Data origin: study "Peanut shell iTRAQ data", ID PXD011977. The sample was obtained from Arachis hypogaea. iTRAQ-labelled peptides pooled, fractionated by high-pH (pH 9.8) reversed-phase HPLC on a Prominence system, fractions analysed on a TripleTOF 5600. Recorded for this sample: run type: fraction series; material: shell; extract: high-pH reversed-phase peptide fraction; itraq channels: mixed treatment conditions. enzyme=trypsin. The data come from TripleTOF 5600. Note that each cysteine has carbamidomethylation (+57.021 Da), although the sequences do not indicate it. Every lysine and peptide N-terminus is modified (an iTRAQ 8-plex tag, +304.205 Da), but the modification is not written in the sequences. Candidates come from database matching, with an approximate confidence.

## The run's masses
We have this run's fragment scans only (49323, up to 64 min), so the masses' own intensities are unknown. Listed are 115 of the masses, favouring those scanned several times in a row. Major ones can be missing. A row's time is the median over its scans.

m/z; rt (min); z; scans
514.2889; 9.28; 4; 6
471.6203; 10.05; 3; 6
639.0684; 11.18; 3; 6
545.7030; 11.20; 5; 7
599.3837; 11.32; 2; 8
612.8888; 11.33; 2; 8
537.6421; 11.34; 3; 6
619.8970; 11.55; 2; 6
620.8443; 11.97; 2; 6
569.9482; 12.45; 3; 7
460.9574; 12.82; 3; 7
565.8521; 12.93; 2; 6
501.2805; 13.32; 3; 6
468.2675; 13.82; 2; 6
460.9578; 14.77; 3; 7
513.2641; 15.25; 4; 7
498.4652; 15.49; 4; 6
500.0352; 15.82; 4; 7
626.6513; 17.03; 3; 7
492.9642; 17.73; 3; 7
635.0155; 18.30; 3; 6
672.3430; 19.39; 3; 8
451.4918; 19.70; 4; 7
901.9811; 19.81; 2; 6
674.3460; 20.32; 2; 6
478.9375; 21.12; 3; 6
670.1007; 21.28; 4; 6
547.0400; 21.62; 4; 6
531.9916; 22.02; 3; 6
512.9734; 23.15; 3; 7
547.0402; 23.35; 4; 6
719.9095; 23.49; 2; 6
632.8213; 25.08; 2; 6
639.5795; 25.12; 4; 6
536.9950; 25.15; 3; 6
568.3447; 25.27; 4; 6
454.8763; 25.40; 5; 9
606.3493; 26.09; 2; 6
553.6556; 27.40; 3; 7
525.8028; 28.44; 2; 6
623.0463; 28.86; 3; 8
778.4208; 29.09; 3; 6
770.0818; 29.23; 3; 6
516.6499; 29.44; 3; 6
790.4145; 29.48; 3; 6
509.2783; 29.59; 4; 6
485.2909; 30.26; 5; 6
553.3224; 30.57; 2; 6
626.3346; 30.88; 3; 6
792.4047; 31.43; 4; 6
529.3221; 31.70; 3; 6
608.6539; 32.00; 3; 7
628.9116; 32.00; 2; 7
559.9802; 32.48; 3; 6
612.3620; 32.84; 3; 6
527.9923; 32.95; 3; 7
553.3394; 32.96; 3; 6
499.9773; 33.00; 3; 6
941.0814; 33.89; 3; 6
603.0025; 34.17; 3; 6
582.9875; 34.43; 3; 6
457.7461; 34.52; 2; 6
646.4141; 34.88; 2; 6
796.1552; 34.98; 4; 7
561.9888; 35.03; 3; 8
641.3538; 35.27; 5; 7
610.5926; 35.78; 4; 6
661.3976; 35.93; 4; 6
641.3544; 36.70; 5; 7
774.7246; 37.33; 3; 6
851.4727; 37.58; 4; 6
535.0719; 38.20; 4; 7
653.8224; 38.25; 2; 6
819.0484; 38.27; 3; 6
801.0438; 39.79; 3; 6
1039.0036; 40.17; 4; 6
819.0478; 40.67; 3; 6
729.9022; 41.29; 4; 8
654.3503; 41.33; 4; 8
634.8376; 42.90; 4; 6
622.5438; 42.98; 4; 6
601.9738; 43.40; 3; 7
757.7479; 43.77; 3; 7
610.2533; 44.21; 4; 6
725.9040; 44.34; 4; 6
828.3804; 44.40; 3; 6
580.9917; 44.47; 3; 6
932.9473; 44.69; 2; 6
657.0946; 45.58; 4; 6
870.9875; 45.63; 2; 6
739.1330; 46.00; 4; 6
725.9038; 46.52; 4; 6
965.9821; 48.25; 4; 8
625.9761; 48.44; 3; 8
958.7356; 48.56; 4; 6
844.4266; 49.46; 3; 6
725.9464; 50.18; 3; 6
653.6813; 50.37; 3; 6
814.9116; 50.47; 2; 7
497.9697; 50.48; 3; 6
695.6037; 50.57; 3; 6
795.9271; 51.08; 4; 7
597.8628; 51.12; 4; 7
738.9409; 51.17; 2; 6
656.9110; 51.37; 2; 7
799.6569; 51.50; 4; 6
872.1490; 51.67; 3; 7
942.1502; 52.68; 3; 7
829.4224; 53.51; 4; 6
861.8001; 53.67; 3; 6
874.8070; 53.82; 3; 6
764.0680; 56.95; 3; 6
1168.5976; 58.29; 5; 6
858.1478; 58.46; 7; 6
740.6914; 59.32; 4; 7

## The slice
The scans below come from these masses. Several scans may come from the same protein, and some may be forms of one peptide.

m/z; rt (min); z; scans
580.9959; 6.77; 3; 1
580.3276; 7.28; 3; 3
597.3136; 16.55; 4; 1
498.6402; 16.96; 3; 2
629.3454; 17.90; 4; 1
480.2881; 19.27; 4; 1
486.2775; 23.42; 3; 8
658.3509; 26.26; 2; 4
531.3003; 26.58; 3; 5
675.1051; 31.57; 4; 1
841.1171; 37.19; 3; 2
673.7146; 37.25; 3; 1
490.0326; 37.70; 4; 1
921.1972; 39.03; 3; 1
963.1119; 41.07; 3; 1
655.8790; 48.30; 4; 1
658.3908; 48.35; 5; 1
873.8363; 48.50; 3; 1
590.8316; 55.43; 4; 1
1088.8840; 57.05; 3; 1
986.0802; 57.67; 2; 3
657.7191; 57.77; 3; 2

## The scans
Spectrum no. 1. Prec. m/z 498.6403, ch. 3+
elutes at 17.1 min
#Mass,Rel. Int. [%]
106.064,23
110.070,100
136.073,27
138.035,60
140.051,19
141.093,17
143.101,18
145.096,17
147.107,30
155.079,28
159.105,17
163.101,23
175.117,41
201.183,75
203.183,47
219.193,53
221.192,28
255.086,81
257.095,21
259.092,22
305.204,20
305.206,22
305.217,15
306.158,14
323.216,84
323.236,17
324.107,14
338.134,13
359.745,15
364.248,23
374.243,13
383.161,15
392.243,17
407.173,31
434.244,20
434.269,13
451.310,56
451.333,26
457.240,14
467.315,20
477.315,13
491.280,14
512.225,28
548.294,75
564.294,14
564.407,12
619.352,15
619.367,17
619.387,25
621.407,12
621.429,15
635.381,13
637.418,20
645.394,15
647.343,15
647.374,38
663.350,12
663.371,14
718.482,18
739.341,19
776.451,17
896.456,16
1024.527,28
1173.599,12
Best match: QEGRPGLK via the M+1 peak
Reliability: tentative, 60%
Alternative assignments: IINMPGIK (doubtful, 5%)
Marked peaks for the leading candidate: 305.217 is cleaved tag, 359.745 is y4^2, 564.407 is y2, 621.429 is y3, 718.482 is y4

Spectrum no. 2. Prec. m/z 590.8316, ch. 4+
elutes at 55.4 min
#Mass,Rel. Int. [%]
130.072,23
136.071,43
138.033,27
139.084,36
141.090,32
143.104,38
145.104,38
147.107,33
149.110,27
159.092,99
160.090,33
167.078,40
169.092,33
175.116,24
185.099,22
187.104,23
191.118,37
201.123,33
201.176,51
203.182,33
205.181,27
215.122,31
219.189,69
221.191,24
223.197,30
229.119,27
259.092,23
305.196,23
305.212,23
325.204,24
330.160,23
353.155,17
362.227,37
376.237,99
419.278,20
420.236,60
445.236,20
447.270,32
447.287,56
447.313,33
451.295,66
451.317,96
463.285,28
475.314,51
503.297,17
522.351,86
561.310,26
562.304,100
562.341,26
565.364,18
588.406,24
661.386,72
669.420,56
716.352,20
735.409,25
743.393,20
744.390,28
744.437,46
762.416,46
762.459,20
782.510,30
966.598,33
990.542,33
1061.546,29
Best match: AAN[Deamidated]VTVEAFWPSLFAK
Reliability: confident, 99%
From: 60S acidic ribosomal protein (Ahy_A10g048965, A0A445B6A4)
Marked peaks: 159.092 is immonium W, 305.212 is cleaved tag, 447.287 is b2, 451.317 is y1, 522.351 is y2, 562.304 is b3, 661.386 is b4, 669.420 is y3, 762.416 is b5, 782.510 is y4, 966.598 is y6, 990.542 is b7

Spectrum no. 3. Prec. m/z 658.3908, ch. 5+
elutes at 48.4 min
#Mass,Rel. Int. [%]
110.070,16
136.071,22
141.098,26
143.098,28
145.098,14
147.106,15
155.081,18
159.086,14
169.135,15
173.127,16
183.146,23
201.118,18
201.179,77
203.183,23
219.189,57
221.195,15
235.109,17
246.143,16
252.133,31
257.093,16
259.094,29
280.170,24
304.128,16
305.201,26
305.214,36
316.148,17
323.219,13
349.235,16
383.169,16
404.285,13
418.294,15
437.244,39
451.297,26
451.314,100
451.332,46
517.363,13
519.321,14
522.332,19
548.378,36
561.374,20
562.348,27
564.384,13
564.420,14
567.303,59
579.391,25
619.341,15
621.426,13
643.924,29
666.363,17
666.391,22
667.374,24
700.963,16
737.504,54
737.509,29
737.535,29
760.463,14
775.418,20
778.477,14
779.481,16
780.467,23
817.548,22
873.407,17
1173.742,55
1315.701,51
Best match: KPPIEILPPGMMSLDAPISIQK
Reliability: tentative, 60%
From: Uncharacterized protein (Ahy_B06g080848, A0A444YJA2), if the peptide is right
Marked peaks: 451.314 is y1, 522.332 is y7-NH3^2, 562.348 is y2-NH3, 643.924 is b6^2, 737.509 is b1, 779.481 is y4, 817.548 is b2-NH3, 1173.742 is b5

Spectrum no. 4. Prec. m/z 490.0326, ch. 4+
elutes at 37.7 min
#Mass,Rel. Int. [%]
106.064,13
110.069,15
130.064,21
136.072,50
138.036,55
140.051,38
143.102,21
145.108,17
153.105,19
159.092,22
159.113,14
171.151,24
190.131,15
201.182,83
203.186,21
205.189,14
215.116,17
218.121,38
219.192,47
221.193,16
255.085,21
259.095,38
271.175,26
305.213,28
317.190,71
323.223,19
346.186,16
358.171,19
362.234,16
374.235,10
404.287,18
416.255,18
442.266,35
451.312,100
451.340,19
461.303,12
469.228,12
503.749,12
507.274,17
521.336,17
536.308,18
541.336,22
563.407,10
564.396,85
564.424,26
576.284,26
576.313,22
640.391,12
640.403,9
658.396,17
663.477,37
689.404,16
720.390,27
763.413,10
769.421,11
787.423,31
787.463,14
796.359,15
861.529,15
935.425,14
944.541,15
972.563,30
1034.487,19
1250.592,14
Best match: HVVFGQVVEGLDVVR
Reliability: fairly confident, 90%
From: Peptidyl-prolyl cis-trans isomerase (Ahy_B09g098848, A0A444XS96)
Marked peaks: 110.069 is immonium H, 271.175 is b2^2, 305.213 is cleaved tag, 442.266 is b1, 536.308 is b7^2, 541.336 is b2, 640.403 is b3, 658.396 is y6, 769.421 is y7-H2O, 787.423 is y7, 787.463 is b4, 972.563 is b6

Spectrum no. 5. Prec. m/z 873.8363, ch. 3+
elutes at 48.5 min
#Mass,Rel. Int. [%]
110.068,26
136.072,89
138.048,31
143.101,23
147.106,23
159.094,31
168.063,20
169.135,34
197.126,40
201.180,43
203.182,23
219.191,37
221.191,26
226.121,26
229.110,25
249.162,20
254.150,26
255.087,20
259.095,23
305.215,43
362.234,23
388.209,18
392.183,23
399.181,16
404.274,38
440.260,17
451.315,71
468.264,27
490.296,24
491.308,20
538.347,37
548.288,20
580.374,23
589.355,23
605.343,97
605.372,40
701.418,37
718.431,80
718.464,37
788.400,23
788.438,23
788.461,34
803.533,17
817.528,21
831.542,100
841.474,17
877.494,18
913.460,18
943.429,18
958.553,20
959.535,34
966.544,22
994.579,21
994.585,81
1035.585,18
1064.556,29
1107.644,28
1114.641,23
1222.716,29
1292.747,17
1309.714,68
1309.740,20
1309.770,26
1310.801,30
Best match: VSNIIYLDSPVGVGLSYSK
Reliability: confident, 99%
From: Carboxypeptidase (Ahy_A04g018024, A0A445DCQ1)
Marked peaks: 254.150 is int(PVG), 392.183 is int(YLD), 404.274 is b1, 451.315 is y1, 491.308 is b2, 538.347 is y2, 701.418 is y3, 718.431 is b4, 788.438 is y4, 958.553 is y6, 994.585 is b6, 1114.641 is y8, 1222.716 is b8, 1292.747 is y10-H2O, 1309.740 is b9

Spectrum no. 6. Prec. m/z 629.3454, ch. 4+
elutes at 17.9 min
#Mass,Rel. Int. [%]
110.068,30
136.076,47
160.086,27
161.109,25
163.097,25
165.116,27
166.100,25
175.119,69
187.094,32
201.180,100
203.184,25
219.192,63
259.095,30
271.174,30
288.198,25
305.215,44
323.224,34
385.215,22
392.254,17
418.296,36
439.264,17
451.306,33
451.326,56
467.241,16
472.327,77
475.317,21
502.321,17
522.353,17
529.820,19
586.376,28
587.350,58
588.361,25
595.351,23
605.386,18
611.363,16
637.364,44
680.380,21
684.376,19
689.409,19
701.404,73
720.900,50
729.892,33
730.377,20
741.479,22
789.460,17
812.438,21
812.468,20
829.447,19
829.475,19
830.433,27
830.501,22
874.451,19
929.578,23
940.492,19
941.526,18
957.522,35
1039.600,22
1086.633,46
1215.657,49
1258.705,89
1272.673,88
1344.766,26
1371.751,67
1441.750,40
Best match: SGRPGVVEEGVSVQQNN[Deamidated]ALLR
Reliability: fairly confident, 90%
Alternative assignments: SGRPGVVEEGVSVQQN[Deamidated]NALLR (doubtful, 5%)
From: Btz domain-containing protein (Ahy_A07g037368, A0A445CIL1)
Marked peaks for the leading candidate: 175.119 is y1, 271.174 is y2-NH3, 288.198 is y2, 305.215 is cleaved tag, 472.327 is y4, 587.350 is y5, 684.376 is y6-NH3, 701.404 is y6, 720.900 is b12-H2O^2, 729.892 is b12^2, 812.438 is y7-NH3, 829.447 is y7, 940.492 is y8-NH3, 957.522 is y8, 1086.633 is b8, 1215.657 is b9, 1272.673 is b10, 1371.751 is b11, 1441.750 is b12-NH3

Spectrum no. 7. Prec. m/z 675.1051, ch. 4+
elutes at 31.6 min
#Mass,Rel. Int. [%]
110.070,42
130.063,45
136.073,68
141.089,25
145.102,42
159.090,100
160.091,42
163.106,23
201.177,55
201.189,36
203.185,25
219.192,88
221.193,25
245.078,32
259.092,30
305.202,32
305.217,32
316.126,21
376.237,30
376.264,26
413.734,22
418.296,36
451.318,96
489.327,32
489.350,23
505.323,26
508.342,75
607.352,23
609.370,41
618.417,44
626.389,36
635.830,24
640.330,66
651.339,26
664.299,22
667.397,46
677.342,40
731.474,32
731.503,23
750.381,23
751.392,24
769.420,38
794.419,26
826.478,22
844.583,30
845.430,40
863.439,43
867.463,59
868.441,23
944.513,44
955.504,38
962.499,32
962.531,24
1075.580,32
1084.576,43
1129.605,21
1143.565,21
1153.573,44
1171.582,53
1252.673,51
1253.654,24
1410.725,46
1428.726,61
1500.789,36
Best match: AIHAEEESVTGAWELCTGK via the M+1 peak
Reliability: confident, 98%
From: Carboxypeptidase (Ahy_A04g018024, A0A445DCQ1)
Marked peaks: 110.070 is immonium H, 159.090 is immonium W, 305.202 is y3^2, 413.734 is b5^2, 451.318 is y1, 489.327 is b2, 508.342 is y2, 626.389 is b3, 635.830 is b9^2, 677.342 is b10-H2O^2, 750.381 is b12^2, 769.420 is y4, 826.478 is b5, 955.504 is b6, 1084.576 is b7, 1153.573 is b8-H2O, 1171.582 is b8, 1410.725 is b11-H2O, 1428.726 is b11

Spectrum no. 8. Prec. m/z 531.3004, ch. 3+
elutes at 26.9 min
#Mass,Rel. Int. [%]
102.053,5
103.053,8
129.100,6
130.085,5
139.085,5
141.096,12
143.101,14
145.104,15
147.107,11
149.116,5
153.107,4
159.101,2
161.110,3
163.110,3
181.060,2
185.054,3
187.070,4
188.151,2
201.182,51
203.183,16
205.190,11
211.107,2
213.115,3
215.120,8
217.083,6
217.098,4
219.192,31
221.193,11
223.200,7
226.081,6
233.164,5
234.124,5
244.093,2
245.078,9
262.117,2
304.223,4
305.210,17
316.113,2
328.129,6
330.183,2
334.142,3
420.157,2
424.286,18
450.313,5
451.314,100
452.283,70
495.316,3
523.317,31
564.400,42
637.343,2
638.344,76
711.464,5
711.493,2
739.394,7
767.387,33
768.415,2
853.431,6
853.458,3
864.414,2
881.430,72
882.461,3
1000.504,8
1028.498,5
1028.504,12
Best match: FADENFIK
Reliability: confident, 99%
From: Peptidyl-prolyl cis-trans isomerase (Ahy_B09g098848, A0A444XS96)
Marked peaks: 102.053 is immonium E, 187.070 is int(AD), 217.083 is int(DE-CO), 226.081 is int(EN-H2O), 234.124 is int(NF-CO), 244.093 is int(EN), 245.078 is int(DE), 262.117 is int(NF), 305.210 is cleaved tag, 316.113 is int(ADE), 424.286 is a1, 451.314 is y1, 452.283 is b1, 523.317 is b2, 564.400 is y2, 638.344 is b3, 711.464 is y3, 739.394 is a4, 767.387 is b4, 853.431 is a5, 881.430 is b5, 1000.504 is a6, 1028.498 is b6

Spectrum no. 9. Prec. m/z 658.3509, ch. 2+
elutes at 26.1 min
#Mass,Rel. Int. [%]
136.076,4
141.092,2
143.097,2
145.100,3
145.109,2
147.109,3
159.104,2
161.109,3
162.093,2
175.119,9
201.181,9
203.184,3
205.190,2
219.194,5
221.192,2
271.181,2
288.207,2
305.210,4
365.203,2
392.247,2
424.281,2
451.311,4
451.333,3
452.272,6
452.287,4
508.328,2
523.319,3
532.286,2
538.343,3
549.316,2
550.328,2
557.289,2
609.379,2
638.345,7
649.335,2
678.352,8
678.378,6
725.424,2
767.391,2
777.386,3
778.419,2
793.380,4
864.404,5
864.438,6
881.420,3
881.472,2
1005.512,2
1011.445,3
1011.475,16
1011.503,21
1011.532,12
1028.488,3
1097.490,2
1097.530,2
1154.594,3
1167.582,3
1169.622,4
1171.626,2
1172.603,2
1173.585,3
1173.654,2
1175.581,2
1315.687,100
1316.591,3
Best match: FADENFIR
Reliability: confident, 99%
From: a variant or close relative of Peptidyl-prolyl cis-trans isomerase (Ahy_B09g098848, A0A444XS96)
Marked peaks: 175.119 is y1, 271.181 is y2-NH3, 288.207 is y2, 424.281 is a1, 452.287 is b1, 523.319 is b2, 532.286 is y4-NH3, 549.316 is y4, 638.345 is b3, 649.335 is prec-H2O^2, 678.352 is y5, 767.391 is b4, 793.380 is y6, 864.404 is b5-NH3, 881.420 is b5, 1011.475 is b6-NH3, 1028.488 is b6, 1315.687 is prec

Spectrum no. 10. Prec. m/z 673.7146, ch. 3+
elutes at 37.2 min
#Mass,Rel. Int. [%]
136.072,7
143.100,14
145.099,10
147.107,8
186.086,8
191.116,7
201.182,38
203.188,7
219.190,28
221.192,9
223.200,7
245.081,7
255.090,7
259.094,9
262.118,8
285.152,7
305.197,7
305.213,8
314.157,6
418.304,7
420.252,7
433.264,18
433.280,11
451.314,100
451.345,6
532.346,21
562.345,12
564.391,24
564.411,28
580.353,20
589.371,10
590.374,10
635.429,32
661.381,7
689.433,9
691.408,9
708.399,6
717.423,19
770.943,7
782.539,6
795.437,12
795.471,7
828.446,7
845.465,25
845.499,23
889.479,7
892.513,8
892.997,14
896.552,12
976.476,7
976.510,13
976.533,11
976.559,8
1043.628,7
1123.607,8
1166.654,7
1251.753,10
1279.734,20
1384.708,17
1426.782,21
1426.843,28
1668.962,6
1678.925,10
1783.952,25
Best match: QVGQQMFNFAIK
Reliability: confident, 99%
From: Transmembrane protein (Ahy_A03g010258, A0A445DLS6)
Marked peaks: 305.213 is cleaved tag, 433.264 is b1, 451.314 is y1, 532.346 is b2, 564.411 is y2, 589.371 is b3, 635.429 is y3, 717.423 is b4, 828.446 is b5-NH3, 845.465 is b5, 896.552 is y5, 976.510 is b6, 1043.628 is y6, 1123.607 is b7, 1384.708 is b9

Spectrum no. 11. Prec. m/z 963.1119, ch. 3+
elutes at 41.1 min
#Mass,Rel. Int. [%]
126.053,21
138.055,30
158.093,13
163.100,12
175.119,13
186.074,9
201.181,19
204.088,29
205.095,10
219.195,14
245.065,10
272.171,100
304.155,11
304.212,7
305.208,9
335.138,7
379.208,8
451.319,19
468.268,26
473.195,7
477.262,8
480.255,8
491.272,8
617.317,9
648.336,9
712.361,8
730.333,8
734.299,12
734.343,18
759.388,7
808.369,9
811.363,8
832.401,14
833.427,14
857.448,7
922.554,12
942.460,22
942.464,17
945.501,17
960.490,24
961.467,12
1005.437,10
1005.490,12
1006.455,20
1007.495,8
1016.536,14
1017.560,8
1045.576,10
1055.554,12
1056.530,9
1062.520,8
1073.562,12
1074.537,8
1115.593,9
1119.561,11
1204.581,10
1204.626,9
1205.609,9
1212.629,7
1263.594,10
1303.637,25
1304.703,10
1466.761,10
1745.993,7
Best match: YGFSNSLMVCCGSGGPPYNFDPR via the M+1 peak
Reliability: confident, 98%
From: GDSL esterase/lipase (Ahy_A06g027294, A0A445CN60)
Marked peaks: 158.093 is y1-NH3, 175.119 is y1, 272.171 is y2, 468.268 is b1, 759.388 is b4, 811.363 is y6, 942.464 is b6-H2O, 960.490 is b6, 1005.490 is y8, 1055.554 is b7-H2O, 1056.530 is b7-NH3, 1062.520 is y9, 1073.562 is b7, 1204.581 is b8, 1263.594 is y12

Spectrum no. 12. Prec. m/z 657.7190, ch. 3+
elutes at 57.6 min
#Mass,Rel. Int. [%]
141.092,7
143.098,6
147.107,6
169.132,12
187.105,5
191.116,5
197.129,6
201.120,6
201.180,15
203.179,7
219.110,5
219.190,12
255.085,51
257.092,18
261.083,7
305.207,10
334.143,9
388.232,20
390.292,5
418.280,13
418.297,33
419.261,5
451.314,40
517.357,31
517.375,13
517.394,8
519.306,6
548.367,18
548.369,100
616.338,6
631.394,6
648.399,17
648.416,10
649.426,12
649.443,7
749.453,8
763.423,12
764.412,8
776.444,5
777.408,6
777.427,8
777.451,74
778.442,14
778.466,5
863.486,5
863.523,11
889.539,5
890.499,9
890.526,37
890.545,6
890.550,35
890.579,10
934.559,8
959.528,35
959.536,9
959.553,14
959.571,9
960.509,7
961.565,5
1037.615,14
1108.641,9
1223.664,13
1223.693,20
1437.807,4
Best match: IVMELFADVTPK
Reliability: confident, 99%
From: a variant or close relative of Peptidyl-prolyl cis-trans isomerase (Ahy_B09g098848, A0A444XS96)
Marked peaks: 418.297 is b1, 451.314 is y1, 517.357 is b2, 548.369 is y2, 648.399 is b3, 649.426 is y3, 749.453 is a4, 777.427 is y11^2, 777.451 is b4, 863.523 is y5, 890.526 is b5, 934.559 is y6, 1037.615 is b6, 1108.641 is b7, 1223.664 is b8

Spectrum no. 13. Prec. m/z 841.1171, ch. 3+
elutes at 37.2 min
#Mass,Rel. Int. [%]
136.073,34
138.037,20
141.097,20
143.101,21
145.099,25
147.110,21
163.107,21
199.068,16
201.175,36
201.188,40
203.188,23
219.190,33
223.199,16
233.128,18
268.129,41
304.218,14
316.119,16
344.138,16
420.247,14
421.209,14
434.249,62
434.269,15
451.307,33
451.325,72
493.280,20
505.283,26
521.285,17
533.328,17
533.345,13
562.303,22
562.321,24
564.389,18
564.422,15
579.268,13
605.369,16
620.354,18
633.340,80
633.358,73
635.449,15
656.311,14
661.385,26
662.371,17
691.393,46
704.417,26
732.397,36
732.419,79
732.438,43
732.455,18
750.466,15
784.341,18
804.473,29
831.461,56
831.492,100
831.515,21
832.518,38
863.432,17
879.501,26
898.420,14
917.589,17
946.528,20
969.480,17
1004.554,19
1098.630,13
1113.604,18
Best match: EAGAVVPTSYESFEDAIK
Reliability: confident, 99%
From: ATP citrate synthase (Ahy_B01g055527, A0A445AWL1)
Marked peaks: 136.073 is immonium Y, 434.249 is b1, 451.325 is y1, 505.283 is b2, 562.321 is b3, 633.358 is b4, 635.449 is y3, 732.419 is b5, 732.455 is y4-H2O, 750.466 is y4, 831.492 is b6, 879.501 is y5, 1098.630 is b9-H2O, 1113.604 is y7

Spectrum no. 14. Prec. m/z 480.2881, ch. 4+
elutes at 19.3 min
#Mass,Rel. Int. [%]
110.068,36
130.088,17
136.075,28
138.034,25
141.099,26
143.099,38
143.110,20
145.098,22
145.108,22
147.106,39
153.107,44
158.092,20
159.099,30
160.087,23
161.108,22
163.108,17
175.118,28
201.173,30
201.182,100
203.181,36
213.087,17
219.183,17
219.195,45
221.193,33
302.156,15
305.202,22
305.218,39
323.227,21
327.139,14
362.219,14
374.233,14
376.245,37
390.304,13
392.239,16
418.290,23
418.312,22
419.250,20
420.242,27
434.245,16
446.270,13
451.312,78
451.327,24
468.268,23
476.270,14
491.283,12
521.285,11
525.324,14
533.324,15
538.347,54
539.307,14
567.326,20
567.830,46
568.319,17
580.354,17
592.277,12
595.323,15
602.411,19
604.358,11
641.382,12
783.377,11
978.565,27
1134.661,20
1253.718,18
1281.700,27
Best match: LYRPGSVGFVSK
Reliability: confident, 99%
From: ATP citrate synthase (Ahy_B01g055527, A0A445AWL1)
Marked peaks: 136.075 is immonium Y, 390.304 is a1, 418.290 is b1, 446.270 is b5^2, 451.312 is y1, 538.347 is y2, 567.830 is b8^2, 978.565 is b6, 1134.661 is b8, 1253.718 is a9, 1281.700 is b9

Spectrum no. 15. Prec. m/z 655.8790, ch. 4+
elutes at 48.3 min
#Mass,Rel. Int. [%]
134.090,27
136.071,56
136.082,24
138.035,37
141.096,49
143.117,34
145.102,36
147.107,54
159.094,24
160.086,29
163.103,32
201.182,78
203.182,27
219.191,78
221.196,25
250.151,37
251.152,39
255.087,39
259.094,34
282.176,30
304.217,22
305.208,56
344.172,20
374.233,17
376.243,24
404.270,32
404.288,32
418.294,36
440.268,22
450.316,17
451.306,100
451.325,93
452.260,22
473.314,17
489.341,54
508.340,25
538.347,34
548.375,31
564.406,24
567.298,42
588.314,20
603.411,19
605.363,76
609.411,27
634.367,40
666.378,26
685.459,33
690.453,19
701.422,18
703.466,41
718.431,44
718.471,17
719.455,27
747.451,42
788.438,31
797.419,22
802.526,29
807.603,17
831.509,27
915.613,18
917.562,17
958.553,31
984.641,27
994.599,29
Best match: VSNIIYLDSPVGVGLSYSK via the M+1 peak
Reliability: confident, 99%
From: Carboxypeptidase (Ahy_A04g018024, A0A445DCQ1)
Marked peaks: 404.288 is b1, 451.325 is y1, 473.314 is b2-H2O, 538.347 is y2, 605.363 is b3, 690.453 is a4, 701.422 is y3, 718.431 is b4, 788.438 is y4, 831.509 is b5, 958.553 is y6, 994.599 is b6

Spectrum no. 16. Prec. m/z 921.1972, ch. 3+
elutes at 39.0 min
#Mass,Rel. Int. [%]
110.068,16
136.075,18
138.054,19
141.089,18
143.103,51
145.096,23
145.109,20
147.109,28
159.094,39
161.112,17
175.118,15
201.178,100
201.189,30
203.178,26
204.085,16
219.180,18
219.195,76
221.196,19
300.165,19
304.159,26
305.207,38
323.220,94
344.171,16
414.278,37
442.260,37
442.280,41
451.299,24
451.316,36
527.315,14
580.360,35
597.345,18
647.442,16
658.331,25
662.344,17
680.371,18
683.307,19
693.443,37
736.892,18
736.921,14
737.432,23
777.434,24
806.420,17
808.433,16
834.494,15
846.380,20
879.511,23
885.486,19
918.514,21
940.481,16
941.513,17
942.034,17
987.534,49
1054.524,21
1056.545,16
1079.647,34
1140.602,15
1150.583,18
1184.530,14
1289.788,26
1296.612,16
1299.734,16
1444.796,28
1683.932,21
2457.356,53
Best match: HVVFGQVVEGLDVVREIEK via the M+1 peak
Reliability: doubtful, 30%
Alternative assignments: HVVFGQVVEGLDVVR[Deamidated]EIEK (doubtful, 5%)
From: Peptidyl-prolyl cis-trans isomerase (Ahy_B09g098848, A0A444XS96), if the peptide is right
Marked peaks for the leading candidate: 414.278 is a1, 451.316 is y1, 527.315 is b7-H2O^2, 580.360 is y2, 693.443 is y3, 1299.734 is b9, 1683.932 is b13

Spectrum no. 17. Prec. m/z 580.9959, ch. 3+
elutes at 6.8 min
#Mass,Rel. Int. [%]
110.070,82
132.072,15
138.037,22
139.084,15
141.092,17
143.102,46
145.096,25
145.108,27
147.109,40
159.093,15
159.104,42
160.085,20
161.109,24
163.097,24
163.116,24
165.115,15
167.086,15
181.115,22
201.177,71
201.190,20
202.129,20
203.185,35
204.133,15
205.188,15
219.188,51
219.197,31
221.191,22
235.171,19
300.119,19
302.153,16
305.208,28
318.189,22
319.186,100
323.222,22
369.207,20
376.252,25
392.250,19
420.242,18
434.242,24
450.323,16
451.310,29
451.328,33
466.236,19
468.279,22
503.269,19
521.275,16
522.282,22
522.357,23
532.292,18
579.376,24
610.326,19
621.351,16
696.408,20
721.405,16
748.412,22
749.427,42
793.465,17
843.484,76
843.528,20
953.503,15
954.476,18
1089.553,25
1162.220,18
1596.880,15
Best match: SEVQFGHAGAK via the M+2 peak
Reliability: leaning, 65%
From: ATP citrate synthase (Ahy_B01g055527, A0A445AWL1), if the peptide is right
Marked peaks: 110.070 is immonium H, 392.250 is b1, 451.310 is y1, 503.269 is b2-H2O, 522.357 is y2, 579.376 is y3, 748.412 is b4, 1089.553 is b7

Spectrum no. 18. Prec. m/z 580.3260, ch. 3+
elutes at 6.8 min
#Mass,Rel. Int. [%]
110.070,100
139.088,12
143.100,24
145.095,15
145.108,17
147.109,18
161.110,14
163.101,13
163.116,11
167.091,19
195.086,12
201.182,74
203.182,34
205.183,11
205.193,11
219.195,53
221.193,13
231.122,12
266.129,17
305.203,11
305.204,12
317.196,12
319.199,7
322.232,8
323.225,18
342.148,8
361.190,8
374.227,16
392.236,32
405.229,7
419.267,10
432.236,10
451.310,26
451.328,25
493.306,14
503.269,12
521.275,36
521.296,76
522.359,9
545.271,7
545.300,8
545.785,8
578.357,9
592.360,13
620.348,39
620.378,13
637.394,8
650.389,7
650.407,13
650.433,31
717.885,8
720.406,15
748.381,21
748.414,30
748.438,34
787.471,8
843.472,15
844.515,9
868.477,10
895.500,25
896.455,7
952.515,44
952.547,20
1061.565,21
Best match: SEVQFGHAGAK
Reliability: confident, 99%
From: ATP citrate synthase (Ahy_B01g055527, A0A445AWL1)
Marked peaks: 110.070 is immonium H, 317.196 is y4-NH3^2, 451.310 is y1, 503.269 is b2-H2O, 521.296 is b2, 522.359 is y2, 592.360 is a3, 620.348 is b3, 650.407 is y4, 748.414 is b4, 787.471 is y5, 895.500 is b5, 952.515 is b6

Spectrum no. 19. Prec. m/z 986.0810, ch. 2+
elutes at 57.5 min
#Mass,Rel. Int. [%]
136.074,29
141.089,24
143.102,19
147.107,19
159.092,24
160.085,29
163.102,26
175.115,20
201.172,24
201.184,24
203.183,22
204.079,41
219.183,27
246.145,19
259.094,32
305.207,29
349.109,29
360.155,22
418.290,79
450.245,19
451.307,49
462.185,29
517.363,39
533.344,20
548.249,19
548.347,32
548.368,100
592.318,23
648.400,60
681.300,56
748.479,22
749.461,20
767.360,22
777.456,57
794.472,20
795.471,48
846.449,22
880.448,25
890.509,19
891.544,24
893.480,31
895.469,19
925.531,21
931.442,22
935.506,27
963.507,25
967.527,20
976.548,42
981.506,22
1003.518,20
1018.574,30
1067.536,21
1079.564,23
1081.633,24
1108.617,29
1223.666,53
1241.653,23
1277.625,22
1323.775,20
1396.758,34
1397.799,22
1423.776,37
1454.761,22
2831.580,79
The same neutral mass as scan 12, at another charge and at about the same time. The peaks in common include that scan's b1, b2, b3, b4, b7, b8, y1 and y2.
Best match: IVMELFADVTPK
Reliability: confident, 99%
From: a variant or close relative of Peptidyl-prolyl cis-trans isomerase (Ahy_B09g098848, A0A444XS96)
Marked peaks: 360.155 is int(VME), 418.290 is b1, 451.307 is y1, 517.363 is b2, 548.368 is y2, 648.400 is b3, 748.479 is y4, 777.456 is b4, 1081.633 is y7, 1108.617 is b7, 1223.666 is b8, 1423.776 is b10, 1454.761 is y10

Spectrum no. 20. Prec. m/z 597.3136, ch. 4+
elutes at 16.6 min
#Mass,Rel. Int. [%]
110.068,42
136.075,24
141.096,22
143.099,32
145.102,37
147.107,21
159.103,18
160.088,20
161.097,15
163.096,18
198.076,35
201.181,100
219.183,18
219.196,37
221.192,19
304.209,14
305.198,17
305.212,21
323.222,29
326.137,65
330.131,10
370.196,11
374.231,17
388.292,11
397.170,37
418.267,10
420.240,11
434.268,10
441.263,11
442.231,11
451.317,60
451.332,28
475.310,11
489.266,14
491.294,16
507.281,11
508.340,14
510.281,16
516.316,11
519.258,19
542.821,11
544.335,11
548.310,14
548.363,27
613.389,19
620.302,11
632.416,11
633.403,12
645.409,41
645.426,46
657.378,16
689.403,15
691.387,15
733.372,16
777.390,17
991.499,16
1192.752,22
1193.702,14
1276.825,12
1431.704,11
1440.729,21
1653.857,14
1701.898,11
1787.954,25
Best match: WGHDKYEEITSQER
Reliability: tentative, 50%
From: Btz domain-containing protein (Ahy_A07g037368, A0A445CIL1), if the peptide is right
Marked peaks: 136.075 is immonium Y, 305.212 is cleaved tag, 491.294 is b1, 519.258 is y4, 548.310 is b2, 620.302 is y5, 657.378 is a3, 733.372 is y6, 1653.857 is b8

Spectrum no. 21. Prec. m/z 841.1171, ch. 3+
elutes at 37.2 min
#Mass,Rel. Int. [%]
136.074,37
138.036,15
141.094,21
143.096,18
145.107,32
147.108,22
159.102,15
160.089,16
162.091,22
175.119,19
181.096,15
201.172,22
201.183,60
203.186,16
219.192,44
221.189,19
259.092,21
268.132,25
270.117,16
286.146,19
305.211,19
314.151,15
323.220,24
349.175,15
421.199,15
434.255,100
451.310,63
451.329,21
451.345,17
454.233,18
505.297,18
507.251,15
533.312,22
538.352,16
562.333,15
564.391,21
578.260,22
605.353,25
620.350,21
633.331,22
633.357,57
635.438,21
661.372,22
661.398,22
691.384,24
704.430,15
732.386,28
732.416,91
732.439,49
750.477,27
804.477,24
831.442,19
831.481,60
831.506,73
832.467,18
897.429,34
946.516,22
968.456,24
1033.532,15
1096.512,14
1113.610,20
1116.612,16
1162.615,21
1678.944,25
The same precursor as scan 13 and at about the same time. The peaks in common include that scan's b1, b4, b5, b6, y3, y4 and y7.
Best match: EAGAVVPTSYESFEDAIK
Reliability: confident, 99%
From: ATP citrate synthase (Ahy_B01g055527, A0A445AWL1)
Marked peaks: 136.074 is immonium Y, 305.211 is cleaved tag, 434.255 is b1, 451.310 is y1, 505.297 is b2, 605.353 is a4, 633.357 is b4, 635.438 is y3, 732.416 is b5, 750.477 is y4, 831.481 is b6, 1113.610 is y7, 1116.612 is b9

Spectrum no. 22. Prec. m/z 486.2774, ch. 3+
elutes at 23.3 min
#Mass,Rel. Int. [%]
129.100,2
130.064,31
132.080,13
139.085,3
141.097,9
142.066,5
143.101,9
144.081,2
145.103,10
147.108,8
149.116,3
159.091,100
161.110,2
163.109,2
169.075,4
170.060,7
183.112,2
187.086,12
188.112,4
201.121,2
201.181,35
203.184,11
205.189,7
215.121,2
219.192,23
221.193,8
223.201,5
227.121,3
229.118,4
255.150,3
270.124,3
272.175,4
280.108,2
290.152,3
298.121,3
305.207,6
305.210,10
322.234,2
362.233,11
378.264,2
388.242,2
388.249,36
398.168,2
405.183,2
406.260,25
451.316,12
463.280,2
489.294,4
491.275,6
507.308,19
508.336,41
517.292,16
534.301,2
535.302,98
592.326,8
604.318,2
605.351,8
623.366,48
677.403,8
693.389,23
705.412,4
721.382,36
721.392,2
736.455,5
Best match: TEWLDGK
Reliability: confident, 99%
From: Peptidyl-prolyl cis-trans isomerase (Ahy_B09g098848, A0A444XS96)
Marked peaks: 159.091 is immonium W, 201.121 is int(LD-CO), 229.118 is int(LD), 305.210 is cleaved tag, 378.264 is a1, 406.260 is b1, 451.316 is y1, 507.308 is a2, 508.336 is y2, 517.292 is b2-H2O, 535.302 is b2, 605.351 is y3-H2O, 623.366 is y3, 693.389 is a3, 721.382 is b3, 736.455 is y4

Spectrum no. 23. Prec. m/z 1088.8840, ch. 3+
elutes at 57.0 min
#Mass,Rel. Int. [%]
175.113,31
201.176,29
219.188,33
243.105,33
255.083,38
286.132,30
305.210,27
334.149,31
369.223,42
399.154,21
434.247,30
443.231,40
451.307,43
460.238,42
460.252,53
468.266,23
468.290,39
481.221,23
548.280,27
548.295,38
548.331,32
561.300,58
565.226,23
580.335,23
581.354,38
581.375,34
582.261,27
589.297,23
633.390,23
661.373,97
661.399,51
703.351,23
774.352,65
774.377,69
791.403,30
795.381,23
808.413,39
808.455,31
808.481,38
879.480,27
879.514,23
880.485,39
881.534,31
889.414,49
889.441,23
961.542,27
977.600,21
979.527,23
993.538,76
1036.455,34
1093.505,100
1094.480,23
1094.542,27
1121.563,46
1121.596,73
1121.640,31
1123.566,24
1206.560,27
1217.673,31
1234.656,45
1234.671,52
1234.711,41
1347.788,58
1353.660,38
Best match: ENIFANQLLFGSSGEFLGFDANEPTSR
Reliability: confident, 99%
From: phosphoserine phosphatase (Ahy_B10g105265, A0A444X7N1)
Marked peaks: 434.247 is b1, 443.231 is y4-NH3, 460.252 is y4, 548.295 is b2, 589.297 is y5, 633.390 is a3, 661.373 is b3, 703.351 is y6, 774.377 is y7, 808.455 is b4, 879.480 is b5, 889.414 is y8, 993.538 is b6, 1036.455 is y9, 1093.505 is y10, 1121.596 is b7, 1206.560 is y11, 1234.671 is b8, 1353.660 is y12

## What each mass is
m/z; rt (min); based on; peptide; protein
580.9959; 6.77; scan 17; SEVQFGHAGAK via the M+2 peak (uncertain); ATP citrate synthase (A0A445AWL1), if the peptide is right
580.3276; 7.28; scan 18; SEVQFGHAGAK; ATP citrate synthase (A0A445AWL1)
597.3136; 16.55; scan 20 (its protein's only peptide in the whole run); WGHDKYEEITSQER (only a guess); Btz domain-containing protein (A0A445CIL1), if the peptide is right (rests on one peptide)
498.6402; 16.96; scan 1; QEGRPGLK via the M+1 peak (uncertain); -
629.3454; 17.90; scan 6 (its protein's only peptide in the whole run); SGRPGVVEEGVSVQQNN[Deamidated]ALLR (site uncertain); Btz domain-containing protein (A0A445CIL1) (rests on one peptide)
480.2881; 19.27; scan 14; LYRPGSVGFVSK; ATP citrate synthase (A0A445AWL1)
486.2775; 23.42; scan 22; TEWLDGK; Peptidyl-prolyl cis-trans isomerase (A0A444XS96)
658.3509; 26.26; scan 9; FADENFIR; a variant or close relative of Peptidyl-prolyl cis-trans isomerase (A0A444XS96)
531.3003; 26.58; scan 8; FADENFIK; Peptidyl-prolyl cis-trans isomerase (A0A444XS96)
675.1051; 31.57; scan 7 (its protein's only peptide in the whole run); AIHAEEESVTGAWELCTGK via the M+1 peak; Carboxypeptidase (A0A445DCQ1) (rests on one peptide)
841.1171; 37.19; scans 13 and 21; EAGAVVPTSYESFEDAIK; ATP citrate synthase (A0A445AWL1)
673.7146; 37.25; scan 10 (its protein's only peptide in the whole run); QVGQQMFNFAIK; Transmembrane protein (A0A445DLS6) (rests on one peptide)
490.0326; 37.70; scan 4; HVVFGQVVEGLDVVR; Peptidyl-prolyl cis-trans isomerase (A0A444XS96)
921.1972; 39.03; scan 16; HVVFGQVVEGLDVVREIEK via the M+1 peak (only a guess); Peptidyl-prolyl cis-trans isomerase (A0A444XS96), if the peptide is right
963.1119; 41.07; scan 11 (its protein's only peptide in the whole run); YGFSNSLMVCCGSGGPPYNFDPR via the M+1 peak; GDSL esterase/lipase (A0A445CN60) (rests on one peptide)
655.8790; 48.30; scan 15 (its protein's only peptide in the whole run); VSNIIYLDSPVGVGLSYSK via the M+1 peak; Carboxypeptidase (A0A445DCQ1) (rests on one peptide)
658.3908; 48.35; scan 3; KPPIEILPPGMMSLDAPISIQK (uncertain); Uncharacterized protein (A0A444YJA2), if the peptide is right
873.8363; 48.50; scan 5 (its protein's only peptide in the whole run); VSNIIYLDSPVGVGLSYSK; Carboxypeptidase (A0A445DCQ1) (rests on one peptide)
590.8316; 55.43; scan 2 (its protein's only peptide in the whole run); AAN[Deamidated]VTVEAFWPSLFAK; 60S acidic ribosomal protein (A0A445B6A4) (rests on one peptide)
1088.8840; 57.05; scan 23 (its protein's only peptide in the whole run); ENIFANQLLFGSSGEFLGFDANEPTSR; phosphoserine phosphatase (A0A444X7N1) (rests on one peptide)
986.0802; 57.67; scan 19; IVMELFADVTPK; a variant or close relative of Peptidyl-prolyl cis-trans isomerase (A0A444XS96)
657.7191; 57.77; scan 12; IVMELFADVTPK; a variant or close relative of Peptidyl-prolyl cis-trans isomerase (A0A444XS96)

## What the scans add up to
- Scans 4, 8, 9, 12, 19 and 22: 5 peptides of Peptidyl-prolyl cis-trans isomerase (Ahy_B09g098848, A0A444XS96) or of its close relatives. Scan 16 may belong here too.
- Scans 5, 7 and 15: 2 peptides of Carboxypeptidase (Ahy_A04g018024, A0A445DCQ1). These scans cover residues 131-149 and 394-412 of its 520 residues.
- Scans 13, 14, 18 and 21: 3 peptides of ATP citrate synthase (Ahy_B01g055527, A0A445AWL1). These scans cover residues 191-202, 294-304 and 321-338 of its 635 residues. Scan 17 may belong here too.